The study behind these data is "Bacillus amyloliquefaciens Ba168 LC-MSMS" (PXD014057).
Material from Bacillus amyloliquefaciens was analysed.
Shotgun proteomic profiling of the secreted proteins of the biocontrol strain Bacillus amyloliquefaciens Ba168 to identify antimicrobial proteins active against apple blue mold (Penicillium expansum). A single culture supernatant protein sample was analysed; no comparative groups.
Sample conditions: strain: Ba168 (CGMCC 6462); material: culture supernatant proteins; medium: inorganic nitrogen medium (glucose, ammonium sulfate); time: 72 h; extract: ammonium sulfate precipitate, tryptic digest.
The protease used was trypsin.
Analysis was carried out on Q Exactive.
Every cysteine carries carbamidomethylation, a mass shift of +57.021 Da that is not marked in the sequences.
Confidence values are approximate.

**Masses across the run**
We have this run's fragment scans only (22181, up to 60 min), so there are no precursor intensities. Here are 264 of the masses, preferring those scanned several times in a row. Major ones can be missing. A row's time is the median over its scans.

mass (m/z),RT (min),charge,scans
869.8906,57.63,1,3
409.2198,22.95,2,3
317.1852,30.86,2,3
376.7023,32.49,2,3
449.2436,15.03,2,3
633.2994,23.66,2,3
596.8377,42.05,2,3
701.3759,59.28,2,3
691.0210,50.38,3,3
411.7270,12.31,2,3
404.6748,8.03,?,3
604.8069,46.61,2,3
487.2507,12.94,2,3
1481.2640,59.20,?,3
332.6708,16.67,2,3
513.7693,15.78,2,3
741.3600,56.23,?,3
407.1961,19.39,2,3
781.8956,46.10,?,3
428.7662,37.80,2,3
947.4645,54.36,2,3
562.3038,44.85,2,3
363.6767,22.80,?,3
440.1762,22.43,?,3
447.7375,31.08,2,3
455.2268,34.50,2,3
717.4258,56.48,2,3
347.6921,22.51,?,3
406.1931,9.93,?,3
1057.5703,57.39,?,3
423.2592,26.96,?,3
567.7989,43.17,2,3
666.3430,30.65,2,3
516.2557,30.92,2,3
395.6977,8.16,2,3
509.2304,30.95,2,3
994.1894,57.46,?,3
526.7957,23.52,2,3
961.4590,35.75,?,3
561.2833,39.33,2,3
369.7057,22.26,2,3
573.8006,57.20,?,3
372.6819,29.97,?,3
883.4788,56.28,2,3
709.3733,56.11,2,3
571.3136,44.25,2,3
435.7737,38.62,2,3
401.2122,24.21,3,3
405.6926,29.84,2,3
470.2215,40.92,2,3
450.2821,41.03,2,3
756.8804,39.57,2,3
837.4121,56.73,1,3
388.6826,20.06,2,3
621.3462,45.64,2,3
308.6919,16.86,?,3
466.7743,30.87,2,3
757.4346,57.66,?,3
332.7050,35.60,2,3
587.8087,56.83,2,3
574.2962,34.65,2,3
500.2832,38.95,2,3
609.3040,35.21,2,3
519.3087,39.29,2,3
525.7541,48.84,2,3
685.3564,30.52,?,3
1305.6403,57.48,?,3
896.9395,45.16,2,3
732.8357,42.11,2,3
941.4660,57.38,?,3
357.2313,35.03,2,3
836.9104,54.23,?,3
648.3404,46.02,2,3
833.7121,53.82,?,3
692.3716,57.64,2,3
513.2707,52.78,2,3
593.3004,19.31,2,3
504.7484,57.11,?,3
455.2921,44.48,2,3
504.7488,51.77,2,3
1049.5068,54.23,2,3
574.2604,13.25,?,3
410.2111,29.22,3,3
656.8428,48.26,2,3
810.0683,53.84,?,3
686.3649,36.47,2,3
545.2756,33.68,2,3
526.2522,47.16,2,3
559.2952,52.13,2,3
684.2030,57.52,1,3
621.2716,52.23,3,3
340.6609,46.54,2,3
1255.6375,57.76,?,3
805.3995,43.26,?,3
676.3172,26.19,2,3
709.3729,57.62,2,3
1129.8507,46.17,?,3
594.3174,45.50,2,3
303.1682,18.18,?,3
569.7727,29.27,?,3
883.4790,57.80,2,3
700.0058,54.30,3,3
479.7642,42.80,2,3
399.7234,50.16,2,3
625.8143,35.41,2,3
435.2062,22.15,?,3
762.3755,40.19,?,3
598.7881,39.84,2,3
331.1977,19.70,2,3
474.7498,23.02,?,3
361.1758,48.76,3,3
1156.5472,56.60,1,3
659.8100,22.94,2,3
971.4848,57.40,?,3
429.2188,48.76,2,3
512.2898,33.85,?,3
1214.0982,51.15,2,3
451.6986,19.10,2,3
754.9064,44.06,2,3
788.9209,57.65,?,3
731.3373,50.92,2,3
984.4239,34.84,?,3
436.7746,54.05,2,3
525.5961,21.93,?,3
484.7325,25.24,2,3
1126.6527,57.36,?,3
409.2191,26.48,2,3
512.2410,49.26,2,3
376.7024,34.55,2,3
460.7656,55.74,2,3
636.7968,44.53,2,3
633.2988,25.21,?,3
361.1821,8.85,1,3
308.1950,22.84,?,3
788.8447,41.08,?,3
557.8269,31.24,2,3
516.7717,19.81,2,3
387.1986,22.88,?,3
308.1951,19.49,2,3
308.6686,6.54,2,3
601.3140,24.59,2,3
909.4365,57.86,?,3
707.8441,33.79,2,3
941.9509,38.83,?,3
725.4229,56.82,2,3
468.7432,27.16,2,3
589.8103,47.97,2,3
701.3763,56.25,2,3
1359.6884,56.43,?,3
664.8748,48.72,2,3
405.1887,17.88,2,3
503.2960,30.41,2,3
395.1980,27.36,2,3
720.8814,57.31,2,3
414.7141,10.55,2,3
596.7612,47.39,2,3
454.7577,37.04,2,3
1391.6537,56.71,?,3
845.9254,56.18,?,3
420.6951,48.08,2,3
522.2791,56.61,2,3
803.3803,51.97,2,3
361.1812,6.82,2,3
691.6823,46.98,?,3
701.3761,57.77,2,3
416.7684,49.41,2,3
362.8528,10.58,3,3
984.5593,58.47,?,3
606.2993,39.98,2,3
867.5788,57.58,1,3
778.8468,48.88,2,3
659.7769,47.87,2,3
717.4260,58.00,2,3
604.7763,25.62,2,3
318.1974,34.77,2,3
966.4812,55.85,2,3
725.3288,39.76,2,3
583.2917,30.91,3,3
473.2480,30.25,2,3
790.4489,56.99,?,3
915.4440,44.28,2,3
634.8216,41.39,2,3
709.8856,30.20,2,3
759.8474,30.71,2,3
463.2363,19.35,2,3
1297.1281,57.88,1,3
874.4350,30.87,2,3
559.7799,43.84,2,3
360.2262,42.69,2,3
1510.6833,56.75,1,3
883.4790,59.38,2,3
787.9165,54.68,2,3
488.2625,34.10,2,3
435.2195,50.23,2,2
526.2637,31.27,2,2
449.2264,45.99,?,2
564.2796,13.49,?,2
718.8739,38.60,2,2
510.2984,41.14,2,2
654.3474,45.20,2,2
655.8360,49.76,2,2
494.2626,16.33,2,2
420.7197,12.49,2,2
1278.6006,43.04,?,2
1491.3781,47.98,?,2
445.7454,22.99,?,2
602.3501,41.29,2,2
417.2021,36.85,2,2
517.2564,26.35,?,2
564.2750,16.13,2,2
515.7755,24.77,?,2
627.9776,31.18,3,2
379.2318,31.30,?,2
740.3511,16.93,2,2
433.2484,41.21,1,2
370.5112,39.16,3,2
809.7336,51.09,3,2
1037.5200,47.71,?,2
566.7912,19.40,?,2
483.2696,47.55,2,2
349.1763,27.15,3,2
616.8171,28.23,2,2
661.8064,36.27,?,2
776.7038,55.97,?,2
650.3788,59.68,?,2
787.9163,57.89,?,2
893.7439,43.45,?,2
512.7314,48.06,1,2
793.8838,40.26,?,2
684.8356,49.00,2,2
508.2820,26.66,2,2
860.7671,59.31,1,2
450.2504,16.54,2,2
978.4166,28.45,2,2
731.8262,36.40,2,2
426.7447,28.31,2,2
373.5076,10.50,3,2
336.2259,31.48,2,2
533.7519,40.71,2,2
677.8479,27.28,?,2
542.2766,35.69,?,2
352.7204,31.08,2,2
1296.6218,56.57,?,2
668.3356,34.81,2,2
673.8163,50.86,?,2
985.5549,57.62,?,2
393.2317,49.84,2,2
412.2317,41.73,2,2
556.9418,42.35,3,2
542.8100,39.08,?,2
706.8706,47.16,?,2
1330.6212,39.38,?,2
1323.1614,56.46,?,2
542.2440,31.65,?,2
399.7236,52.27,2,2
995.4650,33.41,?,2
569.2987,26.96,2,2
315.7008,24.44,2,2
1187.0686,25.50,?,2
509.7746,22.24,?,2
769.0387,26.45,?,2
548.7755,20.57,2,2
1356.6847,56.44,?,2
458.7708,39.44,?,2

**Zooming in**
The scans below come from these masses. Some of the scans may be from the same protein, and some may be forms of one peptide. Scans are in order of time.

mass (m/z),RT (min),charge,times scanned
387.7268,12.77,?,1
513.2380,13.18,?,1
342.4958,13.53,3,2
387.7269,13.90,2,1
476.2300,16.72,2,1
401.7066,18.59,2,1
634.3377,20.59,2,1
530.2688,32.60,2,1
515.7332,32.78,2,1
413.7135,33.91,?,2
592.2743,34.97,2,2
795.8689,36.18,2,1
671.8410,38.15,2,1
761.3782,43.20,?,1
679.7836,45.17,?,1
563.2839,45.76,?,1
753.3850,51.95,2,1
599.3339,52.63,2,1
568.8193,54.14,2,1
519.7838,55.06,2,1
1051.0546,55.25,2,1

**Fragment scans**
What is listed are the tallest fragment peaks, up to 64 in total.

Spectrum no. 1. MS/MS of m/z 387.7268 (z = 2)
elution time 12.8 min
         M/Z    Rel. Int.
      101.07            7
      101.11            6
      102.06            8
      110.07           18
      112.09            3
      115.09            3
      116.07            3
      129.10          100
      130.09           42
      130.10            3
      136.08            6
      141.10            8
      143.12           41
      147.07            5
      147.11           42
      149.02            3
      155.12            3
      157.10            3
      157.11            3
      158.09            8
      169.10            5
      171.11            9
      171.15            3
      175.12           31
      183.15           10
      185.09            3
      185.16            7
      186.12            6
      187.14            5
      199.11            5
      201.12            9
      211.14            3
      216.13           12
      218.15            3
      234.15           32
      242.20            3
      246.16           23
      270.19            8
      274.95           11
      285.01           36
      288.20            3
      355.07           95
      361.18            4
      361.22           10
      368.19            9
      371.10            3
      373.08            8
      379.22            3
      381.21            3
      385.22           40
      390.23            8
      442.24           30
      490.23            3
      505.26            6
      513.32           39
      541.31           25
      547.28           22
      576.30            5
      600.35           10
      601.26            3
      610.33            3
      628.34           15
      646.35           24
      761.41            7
Fragment assignments: y1 = 147.11, y2 = 234.15, y4 = 390.23, y5 = 505.26, b2 = 270.19, b3 = 385.22, b4 = 442.24, b5 = 541.31, b6 = 628.34, y1-H2O = 129.10, y1-NH3 = 130.09, y2-H2O = 216.13, b3-NH3 = 368.19, b6-H2O = 610.33, a2 = 242.20, a5 = 513.32, a6 = 600.35, prec-NH3²⁺ = 379.22, immonium K = 101.11, immonium R-NH3 = 112.09
Best candidate: RIDGVSK [0.98]

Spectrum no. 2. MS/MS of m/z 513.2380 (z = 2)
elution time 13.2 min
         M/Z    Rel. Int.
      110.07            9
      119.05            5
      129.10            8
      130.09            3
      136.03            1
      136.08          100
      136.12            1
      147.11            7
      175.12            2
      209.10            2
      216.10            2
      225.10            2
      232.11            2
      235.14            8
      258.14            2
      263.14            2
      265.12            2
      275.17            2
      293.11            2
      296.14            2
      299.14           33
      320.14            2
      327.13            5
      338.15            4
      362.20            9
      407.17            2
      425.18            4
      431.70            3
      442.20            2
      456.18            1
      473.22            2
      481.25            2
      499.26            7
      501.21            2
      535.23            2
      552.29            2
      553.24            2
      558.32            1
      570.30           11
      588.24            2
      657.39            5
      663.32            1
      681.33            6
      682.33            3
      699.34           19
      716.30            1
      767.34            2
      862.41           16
Fragment assignments: y1 = 147.11, y2 = 275.17, y3 = 362.20, y4 = 499.26, y5 = 570.30, y6 = 699.34, y7 = 862.41, y7²⁺ = 431.70, b2 = 327.13, b3 = 456.18, y1-H2O = 129.10, y1-NH3 = 130.09, y2-NH3 = 258.14, y4-H2O = 481.25, y5-H2O = 552.29, y6-H2O = 681.33, a2 = 299.14, int. AH = 209.10, int. SQ = 216.10, int. HS = 225.10, int. YE-CO = 265.12, int. YE = 293.11, int. AHS = 296.14, int. EAH-H2O = 320.14, int. EAH = 338.15, int. EAHS = 425.18, int. YEAH = 501.21, immonium H = 110.07, immonium Y = 136.08
Best candidate: YYEAHSQK [0.99]

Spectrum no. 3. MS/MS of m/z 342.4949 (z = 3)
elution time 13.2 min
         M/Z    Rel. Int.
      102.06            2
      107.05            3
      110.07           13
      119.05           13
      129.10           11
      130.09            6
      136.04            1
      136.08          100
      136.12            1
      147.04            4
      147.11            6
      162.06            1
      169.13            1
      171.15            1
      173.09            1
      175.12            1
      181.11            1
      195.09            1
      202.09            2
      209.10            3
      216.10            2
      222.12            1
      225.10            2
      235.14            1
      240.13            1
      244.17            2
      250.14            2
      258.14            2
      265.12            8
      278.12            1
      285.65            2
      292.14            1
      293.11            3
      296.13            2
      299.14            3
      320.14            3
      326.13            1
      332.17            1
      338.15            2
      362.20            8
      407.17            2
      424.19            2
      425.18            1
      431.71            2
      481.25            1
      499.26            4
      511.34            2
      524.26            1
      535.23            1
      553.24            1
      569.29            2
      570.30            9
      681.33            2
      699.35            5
Same neutral mass as scan 2, at another charge and at about the same time. Recurring here: that scan's y1, y3, y4, y5, y6 and y7²⁺.
Fragment assignments: y1 = 147.11, y3 = 362.20, y4 = 499.26, y4²⁺ = 250.14, y5 = 570.30, y5²⁺ = 285.65, y6 = 699.35, y7²⁺ = 431.71, y1-H2O = 129.10, y1-NH3 = 130.09, y2-NH3 = 258.14, y3-NH3²⁺ = 173.09, y4-H2O = 481.25, y6-H2O = 681.33, a2 = 299.14, int. AH-CO = 181.11, int. AH = 209.10, int. SQ = 216.10, int. HS = 225.10, int. YE-CO = 265.12, int. AHS-H2O = 278.12, int. YE = 293.11, int. AHS = 296.13, int. EAH-H2O = 320.14, int. EAH = 338.15, int. AHSQ = 424.19, int. EAHS = 425.18, immonium E = 102.06, immonium H = 110.07, immonium Y = 136.08
Best candidate: YYEAHSQK [0.99]

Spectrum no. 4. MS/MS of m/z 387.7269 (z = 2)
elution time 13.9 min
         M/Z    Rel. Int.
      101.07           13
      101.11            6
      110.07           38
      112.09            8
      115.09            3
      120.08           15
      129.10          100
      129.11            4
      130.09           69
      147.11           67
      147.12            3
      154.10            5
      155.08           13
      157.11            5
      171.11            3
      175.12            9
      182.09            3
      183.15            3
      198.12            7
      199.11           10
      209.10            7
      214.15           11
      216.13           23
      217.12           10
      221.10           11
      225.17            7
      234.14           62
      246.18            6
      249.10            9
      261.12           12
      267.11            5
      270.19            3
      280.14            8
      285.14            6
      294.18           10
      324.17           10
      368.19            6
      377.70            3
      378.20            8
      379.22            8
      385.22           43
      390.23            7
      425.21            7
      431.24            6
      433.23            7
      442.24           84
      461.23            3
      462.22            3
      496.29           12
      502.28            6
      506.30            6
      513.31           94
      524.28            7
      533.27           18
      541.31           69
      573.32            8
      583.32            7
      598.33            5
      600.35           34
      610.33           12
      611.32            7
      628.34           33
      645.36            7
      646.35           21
Same precursor as scan 1. Shared peaks include scan 1's b2, b3, b4, b5, b6, y1, y2 and y4.
Fragment assignments: y1 = 147.11, y2 = 234.14, y4 = 390.23, b2 = 270.19, b3 = 385.22, b4 = 442.24, b5 = 541.31, b6 = 628.34, y1-H2O = 129.10, y1-NH3 = 130.09, y2-H2O = 216.13, y2-NH3 = 217.12, b3-NH3 = 368.19, b4-NH3 = 425.21, b5-NH3 = 524.28, b6-H2O = 610.33, a1 = 129.11, a5 = 513.31, a6 = 600.35, prec-NH3²⁺ = 379.22, immonium K = 101.11, immonium R-NH3 = 112.09
Best candidate: RIDGVSK [0.99]

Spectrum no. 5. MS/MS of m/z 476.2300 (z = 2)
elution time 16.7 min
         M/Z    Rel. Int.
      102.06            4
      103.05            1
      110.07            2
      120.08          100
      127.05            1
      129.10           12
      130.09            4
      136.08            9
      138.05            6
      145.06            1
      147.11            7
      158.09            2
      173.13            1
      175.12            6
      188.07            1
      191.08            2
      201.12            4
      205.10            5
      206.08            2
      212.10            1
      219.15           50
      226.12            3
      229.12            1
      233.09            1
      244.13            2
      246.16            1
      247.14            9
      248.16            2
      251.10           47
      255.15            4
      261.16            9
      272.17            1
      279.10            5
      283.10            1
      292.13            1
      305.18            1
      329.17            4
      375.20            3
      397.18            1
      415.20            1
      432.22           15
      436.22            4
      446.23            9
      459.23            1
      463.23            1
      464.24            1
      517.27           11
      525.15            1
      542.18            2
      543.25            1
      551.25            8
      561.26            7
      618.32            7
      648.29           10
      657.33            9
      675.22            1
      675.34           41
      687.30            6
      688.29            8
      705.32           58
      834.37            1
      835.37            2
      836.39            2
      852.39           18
Fragment assignments: y1 = 147.11, y2 = 261.16, y3 = 375.20, y4 = 432.22, y5 = 561.26, y6 = 648.29, y7 = 705.32, y8 = 852.39, b2 = 247.14, y1-H2O = 129.10, y1-NH3 = 130.09, y2-NH3 = 244.13, y4-NH3 = 415.20, y5-H2O = 543.25, y7-H2O = 687.30, y7-NH3 = 688.29, y8-H2O = 834.37, y8-NH3 = 835.37, a2 = 219.15, int. GS-H2O = 127.05, int. GS = 145.06, int. FG = 205.10, int. FGS = 292.13, immonium E = 102.06, immonium F = 120.08
Best candidate: VFGSEGNNK [0.99]

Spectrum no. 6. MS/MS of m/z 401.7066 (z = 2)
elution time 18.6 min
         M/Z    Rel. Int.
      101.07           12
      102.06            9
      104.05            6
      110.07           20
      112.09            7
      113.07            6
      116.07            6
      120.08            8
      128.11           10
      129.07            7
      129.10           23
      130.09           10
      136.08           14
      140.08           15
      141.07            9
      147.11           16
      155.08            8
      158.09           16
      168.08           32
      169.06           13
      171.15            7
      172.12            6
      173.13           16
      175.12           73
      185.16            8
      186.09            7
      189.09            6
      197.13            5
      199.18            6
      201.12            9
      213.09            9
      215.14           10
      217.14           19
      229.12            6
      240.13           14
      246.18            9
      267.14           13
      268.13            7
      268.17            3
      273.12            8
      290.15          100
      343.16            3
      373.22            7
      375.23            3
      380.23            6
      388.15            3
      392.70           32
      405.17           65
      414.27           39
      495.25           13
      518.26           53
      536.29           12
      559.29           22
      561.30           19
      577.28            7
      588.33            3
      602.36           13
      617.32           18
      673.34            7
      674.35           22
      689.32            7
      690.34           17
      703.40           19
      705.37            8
Fragment assignments: y1 = 175.12, y2 = 290.15, y3 = 405.17, y4 = 518.26, y5 = 617.32, y6 = 674.35, b2 = 186.09, y2-NH3 = 273.12, y3-NH3 = 388.15, b2-H2O = 168.08, b2-NH3 = 169.06, b3-H2O = 267.14, b3-NH3 = 268.13, b4-H2O = 380.23, b5-H2O = 495.25, a1 = 101.07, a2 = 158.09, prec-H2O²⁺ = 392.70, int. ID-CO = 201.12, int. ID = 229.12, immonium R-NH3 = 112.09
Best candidate: QGVIDDR [0.99]

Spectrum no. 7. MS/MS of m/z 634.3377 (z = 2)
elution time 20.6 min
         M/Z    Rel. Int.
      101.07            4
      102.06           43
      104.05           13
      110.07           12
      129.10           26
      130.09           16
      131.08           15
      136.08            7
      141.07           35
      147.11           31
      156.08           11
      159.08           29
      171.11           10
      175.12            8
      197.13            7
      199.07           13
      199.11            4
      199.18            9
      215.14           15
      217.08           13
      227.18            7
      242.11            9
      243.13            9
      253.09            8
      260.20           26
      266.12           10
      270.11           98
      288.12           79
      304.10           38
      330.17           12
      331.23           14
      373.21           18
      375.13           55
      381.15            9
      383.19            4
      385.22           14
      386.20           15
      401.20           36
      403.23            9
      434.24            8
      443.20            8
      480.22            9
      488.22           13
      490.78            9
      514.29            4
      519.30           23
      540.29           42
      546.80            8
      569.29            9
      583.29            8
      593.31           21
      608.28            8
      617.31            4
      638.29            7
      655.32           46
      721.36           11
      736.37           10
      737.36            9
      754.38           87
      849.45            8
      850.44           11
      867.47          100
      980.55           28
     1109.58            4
Fragment assignments: y1 = 147.11, y3 = 403.23, y4 = 540.29, y5 = 655.32, y6 = 754.38, y7 = 867.47, y7²⁺ = 434.24, y8 = 980.55, y8²⁺ = 490.78, y9 = 1109.58, b2 = 159.08, b3 = 288.12, b4 = 401.20, b5 = 514.29, y1-H2O = 129.10, y1-NH3 = 130.09, y3-H2O = 385.22, y3-NH3 = 386.20, y5-NH3 = 638.29, y6-H2O = 736.37, y6-NH3 = 737.36, y7-H2O = 849.45, y7-NH3 = 850.44, b2-H2O = 141.07, b3-H2O = 270.11, b4-H2O = 383.19, a2 = 131.08, a4 = 373.21, int. SE-H2O = 199.07, int. II-CO = 199.18, int. EI-CO = 215.14, int. SE = 217.08, int. II = 227.18, int. EI = 243.13, int. DH = 253.09, int. HQ = 266.12, int. SEI = 330.17, int. DHQ = 381.15, int. VDHQ = 480.22, immonium Q = 101.07, immonium E = 102.06, immonium H = 110.07
Best candidate: ASEIIVDHQQK [0.99]

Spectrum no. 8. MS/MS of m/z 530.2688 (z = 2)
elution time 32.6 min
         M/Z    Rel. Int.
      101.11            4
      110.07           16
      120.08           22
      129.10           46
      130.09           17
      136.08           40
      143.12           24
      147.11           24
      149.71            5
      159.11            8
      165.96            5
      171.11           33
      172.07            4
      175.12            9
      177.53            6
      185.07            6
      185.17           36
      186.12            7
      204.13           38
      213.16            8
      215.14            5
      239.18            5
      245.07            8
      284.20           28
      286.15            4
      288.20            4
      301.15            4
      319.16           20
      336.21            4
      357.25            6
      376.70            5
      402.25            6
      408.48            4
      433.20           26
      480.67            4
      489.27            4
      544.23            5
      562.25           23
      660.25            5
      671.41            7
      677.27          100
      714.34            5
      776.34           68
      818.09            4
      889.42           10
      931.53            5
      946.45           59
Fragment assignments: y1 = 147.11, y2 = 204.13, y3 = 319.16, y4 = 433.20, y5 = 562.25, y6 = 677.27, y7 = 776.34, y8 = 889.42, y9 = 946.45, b2 = 171.11, b3 = 284.20, y1-H2O = 129.10, y1-NH3 = 130.09, y2-H2O = 186.12, y3-H2O = 301.15, y5-H2O = 544.23, y6-NH3 = 660.25, a2 = 143.12, int. LV-CO = 185.17, int. LV = 213.16, int. DE = 245.07, immonium K = 101.11
Best candidate: LGLVDENDGK [0.99]

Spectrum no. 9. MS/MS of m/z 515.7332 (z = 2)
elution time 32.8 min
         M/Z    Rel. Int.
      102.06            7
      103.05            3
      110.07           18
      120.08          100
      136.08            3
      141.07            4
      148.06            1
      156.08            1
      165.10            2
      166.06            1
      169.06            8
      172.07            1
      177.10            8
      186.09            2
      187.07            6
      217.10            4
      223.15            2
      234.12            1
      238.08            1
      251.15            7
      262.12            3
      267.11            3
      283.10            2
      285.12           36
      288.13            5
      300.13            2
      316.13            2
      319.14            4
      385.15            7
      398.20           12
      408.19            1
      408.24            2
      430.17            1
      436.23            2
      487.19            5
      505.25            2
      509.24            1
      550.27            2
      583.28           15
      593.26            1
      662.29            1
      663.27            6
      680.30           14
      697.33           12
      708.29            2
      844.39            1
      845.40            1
Fragment assignments: y1 = 148.06, y2 = 285.12, y3 = 398.20, y5 = 583.28, y6 = 697.33, y7 = 844.39, b2 = 187.07, y2-H2O = 267.11, y4-NH3 = 509.24, y6-NH3 = 680.30, b2-H2O = 169.06, b3-H2O = 316.13, b4-H2O = 430.17, b5-H2O = 487.19, a1 = 102.06, int. NG = 172.07, int. GQ = 186.09, int. LH-CO = 223.15, int. FN-CO = 234.12, int. LH = 251.15, int. FN = 262.12, int. NGQ = 300.13, int. GFN = 319.14, int. GQLH = 436.23, immonium H = 110.07, immonium F = 120.08, y7 iso1 = 845.40
Best candidate: EGFNGQLHE [0.99]

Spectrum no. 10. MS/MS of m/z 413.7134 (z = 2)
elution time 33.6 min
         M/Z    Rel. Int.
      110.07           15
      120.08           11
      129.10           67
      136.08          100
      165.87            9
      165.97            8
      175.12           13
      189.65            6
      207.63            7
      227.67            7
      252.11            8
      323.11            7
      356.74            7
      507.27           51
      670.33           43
Fragment assignments: y1 = 175.12, y4 = 507.27, y5 = 670.33, a2 = 129.10, immonium F = 120.08, immonium Y = 136.08
Best candidate: GVYGFQR [0.75]

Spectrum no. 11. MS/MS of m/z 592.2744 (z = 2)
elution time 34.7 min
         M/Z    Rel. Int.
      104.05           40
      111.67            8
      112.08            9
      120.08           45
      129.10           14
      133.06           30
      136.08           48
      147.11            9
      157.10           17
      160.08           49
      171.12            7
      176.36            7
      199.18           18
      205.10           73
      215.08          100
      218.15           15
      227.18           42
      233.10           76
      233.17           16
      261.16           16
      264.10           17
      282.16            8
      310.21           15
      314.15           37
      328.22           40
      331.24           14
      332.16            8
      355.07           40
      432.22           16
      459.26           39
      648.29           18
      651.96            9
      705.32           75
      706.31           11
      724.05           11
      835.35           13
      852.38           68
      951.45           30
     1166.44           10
Relative to scan 5, the neutral mass is about 232.09 Da heavier. The peaks in common include that scan's y1, y2, y4, y6, y7 and y8.
Fragment assignments: y1 = 147.11, y2 = 261.16, y4 = 432.22, y6 = 648.29, y7 = 705.32, y8 = 852.38, y9 = 951.45, b2 = 233.10, b3 = 332.16, y1-H2O = 129.10, y8-NH3 = 835.35, b2-H2O = 215.08, b3-H2O = 314.15, a2 = 205.10, immonium M = 104.05, immonium F = 120.08
Best candidate: MTVFGSEGNNK [0.99]

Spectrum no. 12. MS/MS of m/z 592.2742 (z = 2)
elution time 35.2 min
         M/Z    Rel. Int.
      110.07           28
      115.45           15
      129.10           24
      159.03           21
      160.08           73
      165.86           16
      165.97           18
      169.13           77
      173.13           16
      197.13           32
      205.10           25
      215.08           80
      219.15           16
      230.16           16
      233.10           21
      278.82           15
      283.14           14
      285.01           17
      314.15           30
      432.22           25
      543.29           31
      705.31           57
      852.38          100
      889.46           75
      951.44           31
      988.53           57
The same precursor as scan 11. The peaks in common include scan 11's b2, y4, y7, y8 and y9.
Fragment assignments: y4 = 432.22, y7 = 705.31, y8 = 852.38, y9 = 951.44, b2 = 233.10, y1-H2O = 129.10, b2-H2O = 215.08, b3-H2O = 314.15, a2 = 205.10
Best candidate: MTVFGSEGNNK [0.90]

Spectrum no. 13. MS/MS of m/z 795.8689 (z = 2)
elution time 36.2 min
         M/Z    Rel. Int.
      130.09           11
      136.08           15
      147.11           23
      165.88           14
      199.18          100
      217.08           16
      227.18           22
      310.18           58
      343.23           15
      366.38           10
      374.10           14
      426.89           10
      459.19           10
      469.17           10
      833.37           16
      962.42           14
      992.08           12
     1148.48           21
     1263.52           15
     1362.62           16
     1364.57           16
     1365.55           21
Fragment assignments: y1 = 147.11, y3 = 343.23, y8 = 833.37, y9 = 962.42, y11 = 1148.48, y12 = 1263.52, y13 = 1364.57, b2 = 227.18, y1-NH3 = 130.09, a2 = 199.18, int. TD = 217.08
Best candidate: LLTDGEETCGGDPVK [0.99]

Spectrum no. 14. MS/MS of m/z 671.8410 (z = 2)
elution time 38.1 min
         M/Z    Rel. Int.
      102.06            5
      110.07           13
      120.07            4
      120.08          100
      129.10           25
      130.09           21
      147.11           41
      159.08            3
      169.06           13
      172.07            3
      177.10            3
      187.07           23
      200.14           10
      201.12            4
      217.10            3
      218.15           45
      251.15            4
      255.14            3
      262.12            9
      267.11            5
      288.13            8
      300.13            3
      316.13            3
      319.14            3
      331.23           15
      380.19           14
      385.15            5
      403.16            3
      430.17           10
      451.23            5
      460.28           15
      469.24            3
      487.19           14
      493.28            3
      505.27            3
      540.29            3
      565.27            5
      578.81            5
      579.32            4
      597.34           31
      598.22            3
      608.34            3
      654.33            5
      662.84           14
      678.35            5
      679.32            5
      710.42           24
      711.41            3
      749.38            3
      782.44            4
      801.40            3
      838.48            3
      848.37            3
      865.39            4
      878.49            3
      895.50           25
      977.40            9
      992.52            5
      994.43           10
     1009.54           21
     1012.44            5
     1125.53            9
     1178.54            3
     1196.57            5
Compared with scan 9, this peptide measures about 312.22 Da heavier. Shared peaks include scan 9's b2. Shifted by that mass: that scan's y1 to 460.28 (y4 here), y2 to 597.34 (y5 here), y3 to 710.42 (y6 here), y5 to 895.50 (y8 here), y6 to 1009.54 (y9 here).
Fragment assignments: y1 = 147.11, y2 = 218.15, y3 = 331.23, y4 = 460.28, y5 = 597.34, y6 = 710.42, y7 = 838.48, y8 = 895.50, y9 = 1009.54, y9²⁺ = 505.27, y10²⁺ = 578.81, b2 = 187.07, b10 = 1125.53, b11 = 1196.57, y1-H2O = 129.10, y1-NH3 = 130.09, y2-H2O = 200.14, y2-NH3 = 201.12, y5-H2O = 579.32, y9-NH3 = 992.52, b2-H2O = 169.06, b3-H2O = 316.13, b4-H2O = 430.17, b5-H2O = 487.19, b9-H2O = 994.43, a1 = 102.06, a2 = 159.08, prec-H2O²⁺ = 662.84, int. NG = 172.07, int. LH = 251.15, int. FN = 262.12, int. HE = 267.11, int. NGQ = 300.13, int. GFN = 319.14, int. LHE = 380.19, int. HEIA = 451.23, int. LHEI = 493.28, immonium H = 110.07, immonium F = 120.08
Best candidate: EGFNGQLHEIAK [0.99]

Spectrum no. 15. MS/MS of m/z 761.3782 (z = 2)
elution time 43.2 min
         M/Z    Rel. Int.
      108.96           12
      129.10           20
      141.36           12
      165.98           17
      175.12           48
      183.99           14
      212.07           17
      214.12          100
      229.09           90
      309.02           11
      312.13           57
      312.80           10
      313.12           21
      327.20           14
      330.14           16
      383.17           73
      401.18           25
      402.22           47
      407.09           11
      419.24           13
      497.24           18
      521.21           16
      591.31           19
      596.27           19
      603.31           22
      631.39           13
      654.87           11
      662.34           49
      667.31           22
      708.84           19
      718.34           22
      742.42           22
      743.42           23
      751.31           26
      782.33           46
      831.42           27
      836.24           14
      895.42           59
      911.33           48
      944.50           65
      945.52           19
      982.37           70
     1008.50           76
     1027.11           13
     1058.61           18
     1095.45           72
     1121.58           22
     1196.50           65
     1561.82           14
Fragment assignments: y6 = 596.27, y7 = 667.31, y8 = 782.33, y9 = 895.42, y10 = 1008.50, y11 = 1121.58, b2 = 229.09, b3 = 330.14, b4 = 401.18, y1-H2O = 129.10, y7-CH4SO = 603.31, y8-CH4SO = 718.34, y9-CH4SO = 831.42, y10-CH4SO = 944.50, b2-NH3 = 212.07, b3-H2O = 312.13, b3-NH3 = 313.12, b4-H2O = 383.17, b5-NH3 = 497.24
Best candidate: NNTAILLDASGSM[Oxidation]AK [0.90]
Another precursor seems to contribute: VNITLACTECGER (2+, m/z 761.85): y1 = 175.12, b2 = 214.12, b3 = 327.20, y4 = 521.21, y6 = 751.31, y8 = 982.37, y9 = 1095.45

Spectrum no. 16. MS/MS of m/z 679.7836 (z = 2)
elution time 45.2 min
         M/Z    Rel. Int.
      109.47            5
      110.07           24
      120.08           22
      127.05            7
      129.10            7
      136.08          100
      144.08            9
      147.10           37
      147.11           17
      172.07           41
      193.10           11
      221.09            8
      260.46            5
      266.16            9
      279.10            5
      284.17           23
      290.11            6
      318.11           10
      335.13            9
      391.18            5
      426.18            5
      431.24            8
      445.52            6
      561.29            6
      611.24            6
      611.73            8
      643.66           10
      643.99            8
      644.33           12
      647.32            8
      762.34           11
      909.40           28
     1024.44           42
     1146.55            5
Fragment assignments: y1 = 147.11, y2 = 284.17, y3 = 431.24, y5 = 647.32, y6 = 762.34, y7 = 909.40, y8 = 1024.44, b2 = 172.07, b3 = 335.13, y1-H2O = 129.10, y2-H2O = 266.16, b3-NH3 = 318.11, a2 = 144.08, int. GY-CO = 193.10, int. GY = 221.09, int. YD = 279.10, immonium H = 110.07, immonium F = 120.08, immonium Y = 136.08
Best candidate: NGYDFDSEFHK [0.99]

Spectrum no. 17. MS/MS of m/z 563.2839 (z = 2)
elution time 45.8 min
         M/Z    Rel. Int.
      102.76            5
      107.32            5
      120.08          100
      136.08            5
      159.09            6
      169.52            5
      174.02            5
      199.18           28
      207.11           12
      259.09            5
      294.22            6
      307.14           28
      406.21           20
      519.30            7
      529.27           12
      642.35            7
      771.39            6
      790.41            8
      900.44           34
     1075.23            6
Fragment assignments: y2 = 307.14, y3 = 406.21, y4 = 519.30, y7 = 790.41, a2 = 207.11, immonium F = 120.08
Best candidate: FSTGDVLVCK [0.90]

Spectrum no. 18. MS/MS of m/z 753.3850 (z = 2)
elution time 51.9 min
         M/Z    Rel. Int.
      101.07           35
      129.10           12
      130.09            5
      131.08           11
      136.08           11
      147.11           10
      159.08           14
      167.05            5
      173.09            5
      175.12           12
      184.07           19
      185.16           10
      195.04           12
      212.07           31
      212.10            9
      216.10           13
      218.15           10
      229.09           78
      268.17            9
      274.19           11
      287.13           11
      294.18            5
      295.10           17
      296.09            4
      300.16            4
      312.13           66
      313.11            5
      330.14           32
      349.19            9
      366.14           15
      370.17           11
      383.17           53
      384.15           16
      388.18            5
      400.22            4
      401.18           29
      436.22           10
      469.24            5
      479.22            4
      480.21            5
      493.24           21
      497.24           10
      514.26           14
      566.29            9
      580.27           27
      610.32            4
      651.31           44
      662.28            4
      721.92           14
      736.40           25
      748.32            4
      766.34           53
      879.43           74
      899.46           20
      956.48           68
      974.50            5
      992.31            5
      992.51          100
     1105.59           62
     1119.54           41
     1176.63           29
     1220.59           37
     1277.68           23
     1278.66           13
Against scan 15, this peptide measures about 15.99 Da lighter. The peaks in common include scan 15's b2, b3 and b4. Shifted by that mass: that scan's y6 to 580.27, y7 to 651.31, y8 to 766.34, y9 to 879.43, y10 to 992.51.
Fragment assignments: y1 = 147.11, y2 = 218.15, y3 = 349.19, y4 = 436.22, y5 = 493.24, y6 = 580.27, y7 = 651.31, y8 = 766.34, y9 = 879.43, y10 = 992.51, y11 = 1105.59, y12 = 1176.63, y13 = 1277.68, b2 = 229.09, b3 = 330.14, b4 = 401.18, b5 = 514.26, y1-H2O = 129.10, y1-NH3 = 130.09, y8-H2O = 748.32, y10-H2O = 974.50, b2-NH3 = 212.07, b3-H2O = 312.13, b3-NH3 = 313.11, b4-H2O = 383.17, b4-NH3 = 384.15, b5-NH3 = 497.24, b6-NH3 = 610.32, int. TA = 173.09, int. NT = 216.10, int. LDA = 300.16
Best candidate: NNTAILLDASGSMAK [0.99]
Another precursor seems to contribute: SAQTYGYGLYEVR (2+, m/z 753.87): b2 = 159.08, y1 = 175.12, y2 = 274.19, b3 = 287.13, b4 = 388.18, y4 = 566.29, y6 = 736.40, y7 = 899.46, y8 = 956.48, y9 = 1119.54, y10 = 1220.59

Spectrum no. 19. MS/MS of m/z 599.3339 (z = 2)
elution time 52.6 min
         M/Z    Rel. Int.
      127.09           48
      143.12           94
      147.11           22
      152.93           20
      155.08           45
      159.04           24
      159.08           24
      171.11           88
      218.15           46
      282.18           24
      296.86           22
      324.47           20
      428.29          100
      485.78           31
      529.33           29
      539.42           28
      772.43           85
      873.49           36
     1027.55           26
Fragment assignments: y1 = 147.11, y2 = 218.15, y4 = 428.29, y5 = 529.33, y7 = 772.43, y8 = 873.49, y9²⁺ = 485.78, y10 = 1027.55, b2 = 171.11, a2 = 143.12, int. GP-CO = 127.09, int. GP = 155.08, int. TG = 159.08, int. PIA = 282.18
Best candidate: GIGPTGWTPIAK [0.99]

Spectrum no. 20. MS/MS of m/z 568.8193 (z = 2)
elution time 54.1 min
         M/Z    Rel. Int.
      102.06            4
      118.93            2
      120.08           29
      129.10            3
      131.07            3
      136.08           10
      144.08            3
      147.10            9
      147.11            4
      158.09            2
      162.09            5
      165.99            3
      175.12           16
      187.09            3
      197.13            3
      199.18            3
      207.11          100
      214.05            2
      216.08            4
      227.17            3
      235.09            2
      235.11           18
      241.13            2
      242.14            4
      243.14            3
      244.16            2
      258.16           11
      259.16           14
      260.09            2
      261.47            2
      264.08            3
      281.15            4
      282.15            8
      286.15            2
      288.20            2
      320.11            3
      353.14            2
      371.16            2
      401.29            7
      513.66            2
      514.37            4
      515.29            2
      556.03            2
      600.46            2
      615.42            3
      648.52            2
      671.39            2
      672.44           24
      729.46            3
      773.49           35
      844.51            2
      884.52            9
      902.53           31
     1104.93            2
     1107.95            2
Fragment assignments: y1 = 175.12, y2 = 288.20, y3 = 401.29, y4 = 514.37, y5 = 615.42, y6 = 672.44, y7 = 773.49, y8 = 902.53, b2 = 235.11, y1-NH3 = 158.09, y8-H2O = 884.52, a2 = 207.11, int. LL-CO = 199.18, int. LL = 227.17, immonium E = 102.06, immonium F = 120.08
Best candidate: SFETGTLLLR [0.99]

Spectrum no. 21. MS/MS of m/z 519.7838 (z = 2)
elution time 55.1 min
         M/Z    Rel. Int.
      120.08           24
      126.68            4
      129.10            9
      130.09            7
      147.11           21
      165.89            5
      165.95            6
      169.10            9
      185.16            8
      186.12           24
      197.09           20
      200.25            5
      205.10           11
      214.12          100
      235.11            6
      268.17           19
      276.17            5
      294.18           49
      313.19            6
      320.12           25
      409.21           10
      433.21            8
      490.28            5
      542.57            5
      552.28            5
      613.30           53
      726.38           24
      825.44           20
Fragment assignments: y1 = 147.11, y2 = 294.18, y3 = 409.21, y5 = 613.30, y6 = 726.38, y7 = 825.44, b2 = 214.12, b3 = 313.19, y1-H2O = 129.10, y1-NH3 = 130.09, y2-H2O = 276.17, b2-NH3 = 197.09, a2 = 186.12, int. GF = 205.10, int. GFD = 320.12, int. IGFD = 433.21, immonium F = 120.08
Best candidate: VNVIGFDFK [0.99]

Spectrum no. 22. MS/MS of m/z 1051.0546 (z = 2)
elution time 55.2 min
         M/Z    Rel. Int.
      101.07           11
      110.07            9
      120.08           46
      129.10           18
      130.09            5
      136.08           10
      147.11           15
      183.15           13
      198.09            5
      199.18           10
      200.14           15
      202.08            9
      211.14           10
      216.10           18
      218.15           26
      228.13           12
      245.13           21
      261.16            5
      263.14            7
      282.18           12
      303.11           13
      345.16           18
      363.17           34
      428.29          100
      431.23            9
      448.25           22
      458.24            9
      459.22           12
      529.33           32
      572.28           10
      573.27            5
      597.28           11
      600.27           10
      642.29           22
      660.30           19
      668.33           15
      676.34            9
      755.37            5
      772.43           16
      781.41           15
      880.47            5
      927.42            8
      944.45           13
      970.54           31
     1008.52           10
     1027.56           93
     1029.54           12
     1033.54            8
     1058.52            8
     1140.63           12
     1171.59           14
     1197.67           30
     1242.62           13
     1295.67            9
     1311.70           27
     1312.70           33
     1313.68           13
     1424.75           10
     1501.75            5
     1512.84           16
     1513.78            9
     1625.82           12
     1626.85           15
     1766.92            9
Compared with scan 19, this peptide measures about 903.44 Da heavier. Shared peaks include that scan's y1, y2, y4, y5, y7 and y10.
Fragment assignments: y1 = 147.11, y2 = 218.15, y4 = 428.29, y5 = 529.33, y7 = 772.43, y9 = 970.54, y10 = 1027.56, y11 = 1140.63, y12 = 1197.67, y13 = 1311.70, b2 = 216.10, b3 = 363.17, y1-H2O = 129.10, y1-NH3 = 130.09, y2-H2O = 200.14, b2-H2O = 198.09, b3-H2O = 345.16, b4-H2O = 458.24, b4-NH3 = 459.22, b5-H2O = 572.28, b5-NH3 = 573.27, b6-NH3 = 660.30, b9-NH3 = 944.45, a1 = 101.07, int. PI-CO = 183.15, int. NS = 202.08, int. PI = 211.14, int. LN = 228.13, int. FL = 261.16, int. PIA = 282.18, immonium F = 120.08, y13 iso1 = 1312.70
Best candidate: QSFLNSLNGIGPTGWTPIAK [0.99]

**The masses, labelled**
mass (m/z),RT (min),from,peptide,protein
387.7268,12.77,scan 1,RIDGVSK,VWA domain-containing protein (A0AAP3YDV8)
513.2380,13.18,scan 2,YYEAHSQK,VWA domain-containing protein (A0AAP3YDV8)
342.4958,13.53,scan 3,YYEAHSQK,VWA domain-containing protein (A0AAP3YDV8)
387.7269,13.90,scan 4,RIDGVSK,VWA domain-containing protein (A0AAP3YDV8)
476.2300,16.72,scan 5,VFGSEGNNK,VWA domain-containing protein (A0AAP3YDV8)
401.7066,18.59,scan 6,QGVIDDR,PEP/pyruvate-binding domain-containing protein (A0AAP3YDJ4)
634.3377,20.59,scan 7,ASEIIVDHQQK,UPF0358 protein BKP66_02055 (A0A0D7XV44)
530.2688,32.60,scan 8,LGLVDENDGK,UPF0358 protein BKP66_02055 (A0A0D7XV44)
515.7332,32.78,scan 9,EGFNGQLHE,VWA domain-containing protein (A0AAP3YDV8)
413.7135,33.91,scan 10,GVYGFQR (uncertain),"VWA domain-containing protein (A0AAP3YDV8), if the peptide is right"
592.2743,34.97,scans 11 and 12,MTVFGSEGNNK,VWA domain-containing protein (A0AAP3YDV8)
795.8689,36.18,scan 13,LLTDGEETCGGDPVK,VWA domain-containing protein (A0AAP3YDV8)
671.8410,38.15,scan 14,EGFNGQLHEIAK,VWA domain-containing protein (A0AAP3YDV8)
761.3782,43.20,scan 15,NNTAILLDASGSM[Oxidation]AK,VWA domain-containing protein (A0AAP3YDV8)
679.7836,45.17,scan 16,NGYDFDSEFHK,PEP/pyruvate-binding domain-containing protein (A0AAP3YDJ4)
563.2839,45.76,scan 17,FSTGDVLVCK,PEP/pyruvate-binding domain-containing protein (A0AAP3YDJ4)
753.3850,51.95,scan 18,NNTAILLDASGSMAK,VWA domain-containing protein (A0AAP3YDV8)
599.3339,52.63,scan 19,GIGPTGWTPIAK,VWA domain-containing protein (A0AAP3YDV8)
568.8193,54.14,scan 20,SFETGTLLLR,Oxidoreductase (A0AAP7T9Z7)
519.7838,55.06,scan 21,VNVIGFDFK,VWA domain-containing protein (A0AAP3YDV8)
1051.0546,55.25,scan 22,QSFLNSLNGIGPTGWTPIAK,VWA domain-containing protein (A0AAP3YDV8)

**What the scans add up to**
- Scans 1, 2, 3, 4, 5, 9, 11, 12, 13, 14, 15, 18, 19, 21 and 22: 11 peptides of VWA domain-containing protein (PV946_06475, A0AAP3YDV8). These scans cover residues 36-57, 80-90, 113-132, 154-168, 180-200 and 206-213 of its 228 residues. Scan 10 may belong here too.
- Scans 6, 16 and 17: 3 peptides of PEP/pyruvate-binding domain-containing protein (PV946_05635, A0AAP3YDJ4). These scans cover residues 569-579, 647-653 and 752-761 of its 833 residues.
- Scans 7 and 8: 2 peptides of UPF0358 protein BKP66_02055 (BKP66_02055, A0A0D7XV44). These scans cover residues 2-12 and 64-73 of its 93 residues.